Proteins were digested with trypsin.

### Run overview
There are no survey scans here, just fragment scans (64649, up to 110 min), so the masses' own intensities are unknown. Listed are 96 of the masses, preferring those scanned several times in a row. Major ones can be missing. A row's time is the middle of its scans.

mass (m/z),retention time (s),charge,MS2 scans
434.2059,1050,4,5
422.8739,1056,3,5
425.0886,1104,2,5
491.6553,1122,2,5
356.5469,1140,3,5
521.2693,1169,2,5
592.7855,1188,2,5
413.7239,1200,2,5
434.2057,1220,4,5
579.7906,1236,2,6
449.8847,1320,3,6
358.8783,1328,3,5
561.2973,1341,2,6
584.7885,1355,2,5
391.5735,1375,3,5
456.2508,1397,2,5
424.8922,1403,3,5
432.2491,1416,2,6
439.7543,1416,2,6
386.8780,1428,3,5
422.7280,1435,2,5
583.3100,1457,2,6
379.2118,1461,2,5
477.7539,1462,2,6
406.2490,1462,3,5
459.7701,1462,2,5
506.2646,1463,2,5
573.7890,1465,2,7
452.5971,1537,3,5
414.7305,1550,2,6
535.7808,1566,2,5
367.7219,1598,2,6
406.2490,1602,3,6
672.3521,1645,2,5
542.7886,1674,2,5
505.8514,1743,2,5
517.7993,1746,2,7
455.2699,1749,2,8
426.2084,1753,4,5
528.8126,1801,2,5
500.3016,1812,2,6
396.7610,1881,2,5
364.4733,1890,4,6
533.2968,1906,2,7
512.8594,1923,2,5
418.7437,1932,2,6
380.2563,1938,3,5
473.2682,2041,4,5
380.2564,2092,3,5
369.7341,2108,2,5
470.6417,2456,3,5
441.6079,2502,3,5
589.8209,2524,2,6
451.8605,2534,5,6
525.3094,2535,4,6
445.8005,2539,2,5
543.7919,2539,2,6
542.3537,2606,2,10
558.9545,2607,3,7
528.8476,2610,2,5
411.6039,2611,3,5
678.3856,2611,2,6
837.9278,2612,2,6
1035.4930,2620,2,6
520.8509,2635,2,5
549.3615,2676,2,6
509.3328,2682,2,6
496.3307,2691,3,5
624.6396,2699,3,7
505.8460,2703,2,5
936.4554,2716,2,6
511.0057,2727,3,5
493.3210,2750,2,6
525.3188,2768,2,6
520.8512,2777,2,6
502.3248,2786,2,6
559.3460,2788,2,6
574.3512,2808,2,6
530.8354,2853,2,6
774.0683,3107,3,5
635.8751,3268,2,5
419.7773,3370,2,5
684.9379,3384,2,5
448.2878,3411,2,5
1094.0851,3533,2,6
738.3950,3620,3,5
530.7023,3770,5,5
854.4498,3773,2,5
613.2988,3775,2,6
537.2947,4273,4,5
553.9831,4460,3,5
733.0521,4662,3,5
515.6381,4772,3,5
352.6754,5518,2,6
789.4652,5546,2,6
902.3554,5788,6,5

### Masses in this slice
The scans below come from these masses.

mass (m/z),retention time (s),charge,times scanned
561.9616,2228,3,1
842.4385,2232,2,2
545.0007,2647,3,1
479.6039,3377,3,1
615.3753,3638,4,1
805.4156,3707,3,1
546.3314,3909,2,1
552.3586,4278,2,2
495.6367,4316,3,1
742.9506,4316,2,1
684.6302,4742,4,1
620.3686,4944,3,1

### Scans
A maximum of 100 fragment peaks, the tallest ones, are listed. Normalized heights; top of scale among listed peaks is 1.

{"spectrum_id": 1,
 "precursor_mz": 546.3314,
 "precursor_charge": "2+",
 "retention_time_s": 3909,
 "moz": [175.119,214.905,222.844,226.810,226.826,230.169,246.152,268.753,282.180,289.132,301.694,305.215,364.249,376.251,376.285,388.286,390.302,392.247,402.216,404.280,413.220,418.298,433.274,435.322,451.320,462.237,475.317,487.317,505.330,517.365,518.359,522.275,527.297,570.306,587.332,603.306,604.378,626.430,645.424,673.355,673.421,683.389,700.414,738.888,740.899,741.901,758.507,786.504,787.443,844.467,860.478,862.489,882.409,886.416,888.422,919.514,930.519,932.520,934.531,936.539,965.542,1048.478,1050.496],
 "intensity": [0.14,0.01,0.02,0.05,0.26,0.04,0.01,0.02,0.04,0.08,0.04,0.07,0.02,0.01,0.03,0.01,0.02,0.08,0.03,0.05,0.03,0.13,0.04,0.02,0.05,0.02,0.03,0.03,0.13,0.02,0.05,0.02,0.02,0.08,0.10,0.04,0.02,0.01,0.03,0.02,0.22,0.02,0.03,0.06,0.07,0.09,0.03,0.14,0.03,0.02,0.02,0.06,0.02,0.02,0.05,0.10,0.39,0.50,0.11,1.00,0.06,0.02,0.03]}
Ions assigned: [(673.421, "b4+"), (786.504, "b5+"), (175.119, "y1+"), (505.330, "b2+"), (587.332, "y5+"), (570.306, "y5-NH3+"), (289.132, "y2-NH3+"), (392.247, "b1+"), (305.215, "intact tag"), (282.180, "int. LPA"), (402.216, "y3-NH3+"), (413.220, "int. PALM"), (487.317, "b2-H2O+"), (700.414, "y6+"), (758.507, "a5+"), (645.424, "a4+"), (683.389, "y6-NH3+"), (364.249, "a1+")]
Proposed sequence: [TMTpro]-SLPALMR
Confidence in the match: medium, 75%

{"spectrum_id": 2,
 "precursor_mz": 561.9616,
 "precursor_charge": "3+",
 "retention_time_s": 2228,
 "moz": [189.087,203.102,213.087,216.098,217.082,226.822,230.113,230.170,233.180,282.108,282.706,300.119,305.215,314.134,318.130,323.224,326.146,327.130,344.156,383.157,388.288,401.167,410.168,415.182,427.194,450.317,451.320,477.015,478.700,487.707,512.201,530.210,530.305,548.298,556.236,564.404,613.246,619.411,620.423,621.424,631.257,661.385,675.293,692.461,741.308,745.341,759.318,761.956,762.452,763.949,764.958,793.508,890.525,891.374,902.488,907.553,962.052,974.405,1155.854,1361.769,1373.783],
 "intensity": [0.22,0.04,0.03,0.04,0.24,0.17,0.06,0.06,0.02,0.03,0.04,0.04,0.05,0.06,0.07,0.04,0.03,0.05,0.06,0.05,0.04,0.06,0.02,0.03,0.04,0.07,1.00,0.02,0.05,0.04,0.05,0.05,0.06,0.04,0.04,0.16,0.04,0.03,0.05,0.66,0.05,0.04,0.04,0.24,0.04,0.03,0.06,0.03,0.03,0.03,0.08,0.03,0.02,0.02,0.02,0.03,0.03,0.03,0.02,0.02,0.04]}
Ions assigned: [(451.320, "y1+"), (621.424, "y3+"), (692.461, "y4+"), (217.082, "b2+"), (189.087, "a2+"), (564.404, "y2+"), (318.130, "b3+"), (230.113, "int. TQ"), (344.156, "int. TQN"), (759.318, "b7-H2O+"), (401.167, "b4-H2O+"), (631.257, "b6-H2O+"), (305.215, "intact tag"), (530.210, "b5-H2O+"), (216.098, "int. NT"), (282.706, "y2++"), (300.119, "b3-H2O+"), (203.102, "int. TT"), (793.508, "y5+"), (326.146, "int. TQN-H2O"), (974.405, "b9-H2O+"), (907.553, "y6+"), (890.525, "y6-NH3+"), (891.374, "b8+")]
Proposed sequence: SETTETQNTAGLK[TMTpro]
Confidence in the match: high, 99%

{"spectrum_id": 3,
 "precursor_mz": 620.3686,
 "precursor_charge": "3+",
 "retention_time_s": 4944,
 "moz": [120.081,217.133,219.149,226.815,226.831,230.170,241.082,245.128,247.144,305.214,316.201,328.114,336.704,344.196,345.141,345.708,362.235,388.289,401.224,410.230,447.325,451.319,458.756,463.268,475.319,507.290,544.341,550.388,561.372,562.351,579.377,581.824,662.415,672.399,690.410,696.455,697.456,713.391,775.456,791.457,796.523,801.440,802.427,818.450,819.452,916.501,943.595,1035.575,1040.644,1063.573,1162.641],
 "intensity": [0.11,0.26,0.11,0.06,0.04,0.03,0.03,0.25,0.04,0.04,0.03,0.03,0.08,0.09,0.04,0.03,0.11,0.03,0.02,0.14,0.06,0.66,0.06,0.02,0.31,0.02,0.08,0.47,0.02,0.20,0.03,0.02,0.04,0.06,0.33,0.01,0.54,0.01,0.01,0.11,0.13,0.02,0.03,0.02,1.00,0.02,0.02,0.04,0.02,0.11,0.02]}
Ions assigned: [(819.452, "b5+"), (451.319, "y1+"), (697.456, "y3+"), (550.388, "y2+"), (690.410, "b4+"), (475.319, "b2+"), (217.133, "int. PF-CO"), (245.128, "int. PF"), (562.351, "b3+"), (796.523, "y4+"), (1063.573, "b7+"), (791.457, "a5+"), (362.235, "b1+"), (219.149, "int. FV-CO"), (120.081, "imm. F"), (344.196, "int. PFV"), (544.341, "b3-H2O+"), (447.325, "a2+"), (672.399, "b4-H2O+"), (1035.575, "a7+"), (247.144, "int. FV"), (305.214, "intact tag"), (662.415, "a4+"), (345.141, "int. SQE"), (802.427, "b5-NH3+"), (1040.644, "y6+"), (943.595, "y5+"), (1162.641, "b8+"), (801.440, "b5-H2O+"), (916.501, "b6+")]
Proposed sequence: [TMTpro]-GISQEPFVFVK[TMTpro]
Confidence in the match: high, 99%

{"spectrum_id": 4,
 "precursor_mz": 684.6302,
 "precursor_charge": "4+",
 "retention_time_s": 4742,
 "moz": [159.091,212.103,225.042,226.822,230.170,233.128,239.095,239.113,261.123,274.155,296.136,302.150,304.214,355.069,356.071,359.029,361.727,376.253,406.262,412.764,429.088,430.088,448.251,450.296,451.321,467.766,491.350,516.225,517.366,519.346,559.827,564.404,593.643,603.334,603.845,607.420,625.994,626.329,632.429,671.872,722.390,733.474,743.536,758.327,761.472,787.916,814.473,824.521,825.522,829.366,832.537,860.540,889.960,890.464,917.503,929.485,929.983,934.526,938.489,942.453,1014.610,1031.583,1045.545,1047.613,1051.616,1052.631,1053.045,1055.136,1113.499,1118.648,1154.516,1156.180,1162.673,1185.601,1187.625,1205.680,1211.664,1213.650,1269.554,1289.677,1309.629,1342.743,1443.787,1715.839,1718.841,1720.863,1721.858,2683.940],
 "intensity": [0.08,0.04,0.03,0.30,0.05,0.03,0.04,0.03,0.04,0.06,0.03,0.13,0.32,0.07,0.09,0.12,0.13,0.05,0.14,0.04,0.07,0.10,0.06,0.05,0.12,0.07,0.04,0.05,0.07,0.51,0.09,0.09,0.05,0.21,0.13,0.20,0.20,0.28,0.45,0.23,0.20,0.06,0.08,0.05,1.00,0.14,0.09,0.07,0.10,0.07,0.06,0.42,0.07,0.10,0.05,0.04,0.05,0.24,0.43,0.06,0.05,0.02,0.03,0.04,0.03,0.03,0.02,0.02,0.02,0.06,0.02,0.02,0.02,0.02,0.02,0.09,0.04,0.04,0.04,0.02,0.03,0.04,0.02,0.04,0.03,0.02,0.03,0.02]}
Ions assigned: [(761.472, "b4+"), (519.346, "b2+"), (632.429, "b3+"), (938.489, "y14++"), (860.540, "b5+"), (304.214, "y2++"), (626.329, "y14+++ isotope"), (934.526, "y5+"), (671.872, "y9++"), (722.390, "y10++"), (607.420, "y2+"), (625.994, "y14+++"), (787.916, "y11++"), (406.262, "b1+"), (302.150, "int. PGF"), (361.727, "y3++"), (890.464, "y13++ isotope"), (559.827, "y7++"), (1205.680, "y8+"), (889.960, "y13++"), (467.766, "y5++"), (733.474, "a4+"), (1118.648, "y7+"), (448.251, "y9+++"), (929.983, "y14-NH3++"), (917.503, "y5-NH3+"), (593.643, "y13+++"), (1014.610, "b7+"), (1342.743, "y9+"), (491.350, "a2+"), (1047.613, "y6+"), (929.485, "y14-H2O++"), (239.113, "int. TH"), (296.136, "int. HSA"), (1443.787, "y10+")]
Proposed sequence: [TMTpro]-TLIEVPGFMTHSAIPDDK[TMTpro]R
Confidence in the match: high, 99%

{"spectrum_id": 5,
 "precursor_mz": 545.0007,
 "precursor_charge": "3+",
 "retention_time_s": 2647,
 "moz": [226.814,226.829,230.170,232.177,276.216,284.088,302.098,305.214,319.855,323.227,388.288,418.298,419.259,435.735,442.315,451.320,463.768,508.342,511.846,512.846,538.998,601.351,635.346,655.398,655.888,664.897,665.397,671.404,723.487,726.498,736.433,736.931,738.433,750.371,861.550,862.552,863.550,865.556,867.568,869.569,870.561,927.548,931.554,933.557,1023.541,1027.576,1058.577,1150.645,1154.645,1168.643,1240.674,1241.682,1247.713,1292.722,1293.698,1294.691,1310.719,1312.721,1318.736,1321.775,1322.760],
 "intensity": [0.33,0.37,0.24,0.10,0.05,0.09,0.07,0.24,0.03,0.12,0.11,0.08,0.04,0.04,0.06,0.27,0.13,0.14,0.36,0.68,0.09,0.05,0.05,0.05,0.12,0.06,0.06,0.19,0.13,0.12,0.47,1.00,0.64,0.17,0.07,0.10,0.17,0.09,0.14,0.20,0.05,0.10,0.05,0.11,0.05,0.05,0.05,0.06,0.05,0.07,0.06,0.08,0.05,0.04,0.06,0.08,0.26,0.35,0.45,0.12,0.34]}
Ions assigned: no assignments
Proposed sequence: not identified

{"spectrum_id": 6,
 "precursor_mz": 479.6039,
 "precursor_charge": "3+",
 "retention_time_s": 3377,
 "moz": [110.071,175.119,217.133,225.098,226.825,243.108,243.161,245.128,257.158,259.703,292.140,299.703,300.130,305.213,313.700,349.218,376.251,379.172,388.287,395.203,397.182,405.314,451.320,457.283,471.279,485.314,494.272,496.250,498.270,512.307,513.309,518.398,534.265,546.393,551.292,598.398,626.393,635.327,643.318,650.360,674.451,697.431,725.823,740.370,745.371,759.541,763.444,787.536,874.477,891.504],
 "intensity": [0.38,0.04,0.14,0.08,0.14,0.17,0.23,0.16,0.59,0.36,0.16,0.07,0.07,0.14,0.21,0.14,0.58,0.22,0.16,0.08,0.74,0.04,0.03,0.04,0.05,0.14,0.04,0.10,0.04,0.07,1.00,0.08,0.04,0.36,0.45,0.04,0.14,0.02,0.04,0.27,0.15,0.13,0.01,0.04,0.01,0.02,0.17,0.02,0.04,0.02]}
Ions assigned: [(513.309, "b2+"), (397.182, "y4+"), (257.158, "b2++"), (376.251, "b1+"), (110.071, "imm. H"), (379.172, "y4-H2O+"), (313.700, "b3++"), (243.108, "y2+"), (292.140, "int. PGH"), (245.128, "int. PF"), (626.393, "b3+"), (349.218, "b4++"), (217.133, "int. PF-CO"), (485.314, "a2+"), (305.213, "intact tag"), (697.431, "b4+"), (496.250, "y5+"), (225.098, "y2-H2O+"), (300.130, "y3+"), (471.279, "b6++"), (740.370, "y7+"), (598.398, "a3+"), (643.318, "y6+"), (498.270, "int. PFVPG"), (635.327, "int. PFVPGH")]
Proposed sequence: [TMTpro]-AHLAPFVPGHS
Confidence in the match: high, 99%

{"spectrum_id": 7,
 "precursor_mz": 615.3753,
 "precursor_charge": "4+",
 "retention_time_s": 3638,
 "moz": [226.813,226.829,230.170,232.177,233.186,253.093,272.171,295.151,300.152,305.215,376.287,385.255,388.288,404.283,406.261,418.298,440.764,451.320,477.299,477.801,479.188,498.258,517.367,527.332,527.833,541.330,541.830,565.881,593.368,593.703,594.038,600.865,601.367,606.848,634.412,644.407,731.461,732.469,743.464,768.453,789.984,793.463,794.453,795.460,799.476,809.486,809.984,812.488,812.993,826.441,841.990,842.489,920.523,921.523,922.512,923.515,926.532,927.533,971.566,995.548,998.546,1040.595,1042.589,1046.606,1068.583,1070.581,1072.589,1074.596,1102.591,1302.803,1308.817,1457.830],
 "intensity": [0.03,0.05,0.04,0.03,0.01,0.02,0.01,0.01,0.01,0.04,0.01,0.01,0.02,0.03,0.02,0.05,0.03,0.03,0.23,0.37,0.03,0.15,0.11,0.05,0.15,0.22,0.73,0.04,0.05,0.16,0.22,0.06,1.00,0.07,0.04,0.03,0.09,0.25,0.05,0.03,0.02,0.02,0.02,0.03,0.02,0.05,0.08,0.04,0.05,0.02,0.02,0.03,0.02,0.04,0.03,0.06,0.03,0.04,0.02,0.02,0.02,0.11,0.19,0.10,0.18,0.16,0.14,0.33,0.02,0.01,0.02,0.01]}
Ions assigned: [(1074.596, "b7-H2O+"), (732.469, "y10++"), (517.367, "b2+"), (743.464, "b4+"), (418.298, "b1+"), (634.412, "y8++"), (305.215, "intact tag"), (565.881, "y7++"), (440.764, "b5++"), (789.984, "y11++"), (995.548, "b6+"), (971.566, "y14++"), (385.255, "y3+"), (272.171, "y2+")]
Proposed sequence: [TMTpro]-LVPEHDPVHK[TMTpro]VTIIPR
Confidence in the match: high, 99%

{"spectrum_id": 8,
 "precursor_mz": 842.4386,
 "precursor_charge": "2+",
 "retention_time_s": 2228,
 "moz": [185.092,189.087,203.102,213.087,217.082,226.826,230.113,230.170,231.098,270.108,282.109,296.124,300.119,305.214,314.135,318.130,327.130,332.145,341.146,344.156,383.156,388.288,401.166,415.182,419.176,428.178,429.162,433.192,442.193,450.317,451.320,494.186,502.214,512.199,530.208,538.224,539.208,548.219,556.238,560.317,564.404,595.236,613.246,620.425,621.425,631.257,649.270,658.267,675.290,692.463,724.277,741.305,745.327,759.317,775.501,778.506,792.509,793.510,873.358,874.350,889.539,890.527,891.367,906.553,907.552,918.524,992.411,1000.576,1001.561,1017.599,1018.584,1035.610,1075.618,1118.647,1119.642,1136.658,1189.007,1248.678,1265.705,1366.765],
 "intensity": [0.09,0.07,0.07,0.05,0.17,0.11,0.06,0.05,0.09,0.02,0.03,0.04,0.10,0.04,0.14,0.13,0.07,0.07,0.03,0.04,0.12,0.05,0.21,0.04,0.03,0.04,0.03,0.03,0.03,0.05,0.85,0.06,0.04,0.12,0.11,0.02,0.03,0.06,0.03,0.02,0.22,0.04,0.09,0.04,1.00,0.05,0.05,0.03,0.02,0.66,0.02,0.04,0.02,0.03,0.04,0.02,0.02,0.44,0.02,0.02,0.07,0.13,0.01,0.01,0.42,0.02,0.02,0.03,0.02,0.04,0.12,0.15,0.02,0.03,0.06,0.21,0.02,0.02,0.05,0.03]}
Same neutral mass as scan 2, at another charge and at about the same time. Shared peaks include that scan's b3+, b8+, y1+, y2+, y3+, y4+, y5+ and y6+.
Ions assigned: [(621.425, "y3+"), (451.320, "y1+"), (692.463, "y4+"), (793.510, "y5+"), (907.552, "y6+"), (564.404, "y2+"), (401.166, "b4-H2O+"), (1136.658, "y8+"), (217.082, "b2+"), (1035.610, "y7+"), (314.135, "int. ETT-H2O"), (890.527, "y6-NH3+"), (318.130, "b3+"), (1018.584, "y7-NH3+"), (530.208, "b5-H2O+"), (300.119, "b3-H2O+"), (231.098, "int. ET"), (185.092, "int. TT-H2O"), (332.145, "int. ETT"), (203.102, "int. TT"), (889.539, "y6-H2O+"), (189.087, "a2+"), (230.113, "int. TQ"), (548.219, "b5+"), (1119.642, "y8-NH3+"), (631.257, "b6-H2O+"), (649.270, "b6+"), (1265.705, "y9+"), (213.087, "int. ET-H2O"), (775.501, "y5-H2O+"), (344.156, "int. TQN"), (305.214, "intact tag"), (1017.599, "y7-H2O+"), (1118.647, "y8-H2O+"), (419.176, "b4+"), (433.192, "int. TTET"), (759.317, "b7-H2O+"), (560.317, "y8-NH3++"), (1248.678, "y9-NH3+"), (873.358, "b8-H2O+"), (992.411, "b9+"), (891.367, "b8+")]
Proposed sequence: SETTETQNTAGLK[TMTpro]
Confidence in the match: high, 99%

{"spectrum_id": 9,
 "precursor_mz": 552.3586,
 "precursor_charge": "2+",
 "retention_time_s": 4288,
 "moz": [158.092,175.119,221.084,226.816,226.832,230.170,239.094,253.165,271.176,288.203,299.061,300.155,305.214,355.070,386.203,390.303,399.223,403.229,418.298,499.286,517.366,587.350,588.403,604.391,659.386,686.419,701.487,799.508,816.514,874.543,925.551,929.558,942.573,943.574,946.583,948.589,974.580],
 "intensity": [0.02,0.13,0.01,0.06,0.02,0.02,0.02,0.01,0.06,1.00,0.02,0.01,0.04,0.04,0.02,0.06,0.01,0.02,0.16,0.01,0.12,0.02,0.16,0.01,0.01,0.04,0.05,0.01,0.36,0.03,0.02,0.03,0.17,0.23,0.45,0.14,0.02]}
Ions assigned: [(288.203, "y2+"), (816.514, "b5+"), (588.403, "b3+"), (418.298, "b1+"), (175.119, "y1+"), (517.366, "b2+"), (390.303, "a1+"), (271.176, "y2-NH3+"), (701.487, "b4+"), (686.419, "y6+"), (305.214, "intact tag"), (158.092, "y1-NH3+"), (386.203, "y3-NH3+"), (587.350, "y5+"), (403.229, "y3+"), (300.155, "int. AID"), (399.223, "int. VAID"), (499.286, "y4-NH3+")]
Proposed sequence: [TMTpro]-IVAIDLR
Confidence in the match: fairly high, 90%
Alternatives: [TMTpro]-IVAIDIR, very low, 5%

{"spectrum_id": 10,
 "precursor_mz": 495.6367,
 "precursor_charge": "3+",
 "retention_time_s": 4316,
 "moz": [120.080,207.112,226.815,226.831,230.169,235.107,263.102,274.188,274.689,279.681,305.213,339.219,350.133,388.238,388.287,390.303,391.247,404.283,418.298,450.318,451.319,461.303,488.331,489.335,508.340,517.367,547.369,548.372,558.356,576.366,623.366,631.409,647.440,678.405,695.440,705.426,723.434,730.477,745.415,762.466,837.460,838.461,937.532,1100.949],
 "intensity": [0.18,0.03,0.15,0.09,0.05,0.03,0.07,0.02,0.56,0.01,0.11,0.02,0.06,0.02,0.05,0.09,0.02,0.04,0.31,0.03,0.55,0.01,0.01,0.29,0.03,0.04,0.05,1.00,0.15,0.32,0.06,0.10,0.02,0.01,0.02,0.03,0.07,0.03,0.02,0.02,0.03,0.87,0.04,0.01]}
Ions assigned: [(548.372, "y2+"), (838.461, "b5+"), (274.689, "y2++"), (451.319, "y1+"), (576.366, "b3+"), (418.298, "b1+"), (489.335, "b2+"), (120.080, "imm. F"), (558.356, "b3-H2O+"), (305.213, "intact tag"), (390.303, "a1+"), (263.102, "int. FD"), (723.434, "b4+"), (350.133, "int. SFD"), (937.532, "b6+"), (235.107, "int. SF"), (207.112, "int. SF-CO"), (705.426, "b4-H2O+"), (762.466, "y4+"), (695.440, "a4+"), (647.440, "y3+")]
Proposed sequence: [TMTpro]-IASFDVPK[TMTpro]
Confidence in the match: high, 99%

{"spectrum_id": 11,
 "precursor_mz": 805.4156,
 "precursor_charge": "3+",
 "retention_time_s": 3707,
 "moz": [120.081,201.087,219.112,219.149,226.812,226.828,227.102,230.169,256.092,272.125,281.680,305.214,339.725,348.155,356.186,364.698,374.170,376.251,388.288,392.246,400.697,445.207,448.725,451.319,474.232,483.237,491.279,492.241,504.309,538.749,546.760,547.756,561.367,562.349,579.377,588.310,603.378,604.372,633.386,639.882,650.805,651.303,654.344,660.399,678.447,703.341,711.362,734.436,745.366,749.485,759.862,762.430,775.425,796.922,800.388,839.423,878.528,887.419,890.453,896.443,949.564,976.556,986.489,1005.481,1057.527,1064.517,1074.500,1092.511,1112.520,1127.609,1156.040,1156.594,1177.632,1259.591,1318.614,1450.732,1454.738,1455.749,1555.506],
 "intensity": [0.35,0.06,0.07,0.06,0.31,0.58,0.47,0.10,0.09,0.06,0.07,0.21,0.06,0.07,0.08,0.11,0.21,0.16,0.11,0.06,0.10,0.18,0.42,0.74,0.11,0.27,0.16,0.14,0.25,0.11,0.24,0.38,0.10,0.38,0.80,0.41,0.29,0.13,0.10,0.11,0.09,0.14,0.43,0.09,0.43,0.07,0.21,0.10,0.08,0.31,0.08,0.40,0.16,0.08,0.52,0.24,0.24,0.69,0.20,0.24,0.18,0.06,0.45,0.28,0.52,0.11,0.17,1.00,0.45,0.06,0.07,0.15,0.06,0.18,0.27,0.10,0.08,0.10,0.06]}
Ions assigned: [(1092.511, "b8+"), (579.377, "y2+"), (451.319, "y1+"), (678.447, "y3+"), (562.349, "y2-NH3+"), (120.081, "imm. F"), (749.485, "y4+"), (603.378, "b3+"), (1005.481, "b7+"), (1318.614, "b10+"), (504.309, "b2+"), (878.528, "y5+"), (374.170, "int. PEF"), (305.214, "intact tag"), (890.453, "b6+"), (949.564, "y6+"), (445.207, "int. PEFA"), (1074.500, "b8-H2O+"), (376.251, "b1+"), (775.425, "b5+"), (1064.517, "a8+"), (561.367, "y2-H2O+"), (660.399, "b4+"), (281.680, "y2-NH3++"), (348.155, "int. EFA"), (339.725, "y3++"), (272.125, "int. VGN[Deamidated]")]
Proposed sequence: [TMTpro]-AQVGN[Deamidated]DDSPEFAEAVQK[TMTpro]
Confidence in the match: high, 99%

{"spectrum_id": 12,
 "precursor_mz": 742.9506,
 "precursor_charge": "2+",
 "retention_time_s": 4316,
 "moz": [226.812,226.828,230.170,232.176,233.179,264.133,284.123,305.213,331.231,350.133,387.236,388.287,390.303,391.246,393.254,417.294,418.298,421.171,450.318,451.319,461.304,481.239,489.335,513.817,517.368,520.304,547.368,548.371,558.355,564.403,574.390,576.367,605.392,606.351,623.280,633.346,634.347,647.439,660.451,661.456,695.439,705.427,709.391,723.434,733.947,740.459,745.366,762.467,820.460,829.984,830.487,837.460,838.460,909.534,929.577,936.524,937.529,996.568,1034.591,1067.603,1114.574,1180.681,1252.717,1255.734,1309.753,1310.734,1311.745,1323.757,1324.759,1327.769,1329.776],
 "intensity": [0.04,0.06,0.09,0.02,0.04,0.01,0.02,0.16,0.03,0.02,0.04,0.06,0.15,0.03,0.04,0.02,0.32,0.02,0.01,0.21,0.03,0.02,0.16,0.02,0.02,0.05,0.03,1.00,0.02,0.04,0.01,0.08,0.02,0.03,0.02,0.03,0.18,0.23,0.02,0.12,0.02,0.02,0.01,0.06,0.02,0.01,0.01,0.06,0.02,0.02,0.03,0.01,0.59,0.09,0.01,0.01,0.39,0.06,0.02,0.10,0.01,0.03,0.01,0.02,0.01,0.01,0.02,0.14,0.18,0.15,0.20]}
Same neutral mass as scan 10, in a different charge state and at about the same time. The peaks in common include that scan's b3+, b4+, b5+, b6+, y1+, y2+, y3+ and y4+.
Ions assigned: [(548.371, "y2+"), (838.460, "b5+"), (937.529, "b6+"), (418.298, "b1+"), (647.439, "y3+"), (451.319, "y1+"), (489.335, "b2+"), (305.213, "intact tag"), (390.303, "a1+"), (1067.603, "y7+"), (909.534, "y5+"), (576.367, "b3+"), (996.568, "y6+"), (762.467, "y4+"), (723.434, "b4+"), (421.171, "int. ASFD"), (695.439, "a4+"), (733.947, "prec-H2O++"), (705.427, "b4-H2O+"), (350.133, "int. SFD"), (1034.591, "b7+"), (558.355, "b3-H2O+")]
Proposed sequence: [TMTpro]-IASFDVPK[TMTpro]
Confidence in the match: high, 99%

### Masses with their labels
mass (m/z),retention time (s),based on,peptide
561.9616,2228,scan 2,SETTETQNTAGLK[TMTpro]
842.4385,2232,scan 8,SETTETQNTAGLK[TMTpro]
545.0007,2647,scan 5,unlabelled
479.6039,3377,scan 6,[TMTpro]-AHLAPFVPGHS
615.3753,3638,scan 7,[TMTpro]-LVPEHDPVHK[TMTpro]VTIIPR
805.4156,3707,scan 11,[TMTpro]-AQVGN[Deamidated]DDSPEFAEAVQK[TMTpro]
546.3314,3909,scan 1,[TMTpro]-SLPALMR (uncertain)
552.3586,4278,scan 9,[TMTpro]-IVAIDLR
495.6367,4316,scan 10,[TMTpro]-IASFDVPK[TMTpro]
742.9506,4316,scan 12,[TMTpro]-IASFDVPK[TMTpro]
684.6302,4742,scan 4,[TMTpro]-TLIEVPGFMTHSAIPDDK[TMTpro]R
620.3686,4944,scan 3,[TMTpro]-GISQEPFVFVK[TMTpro]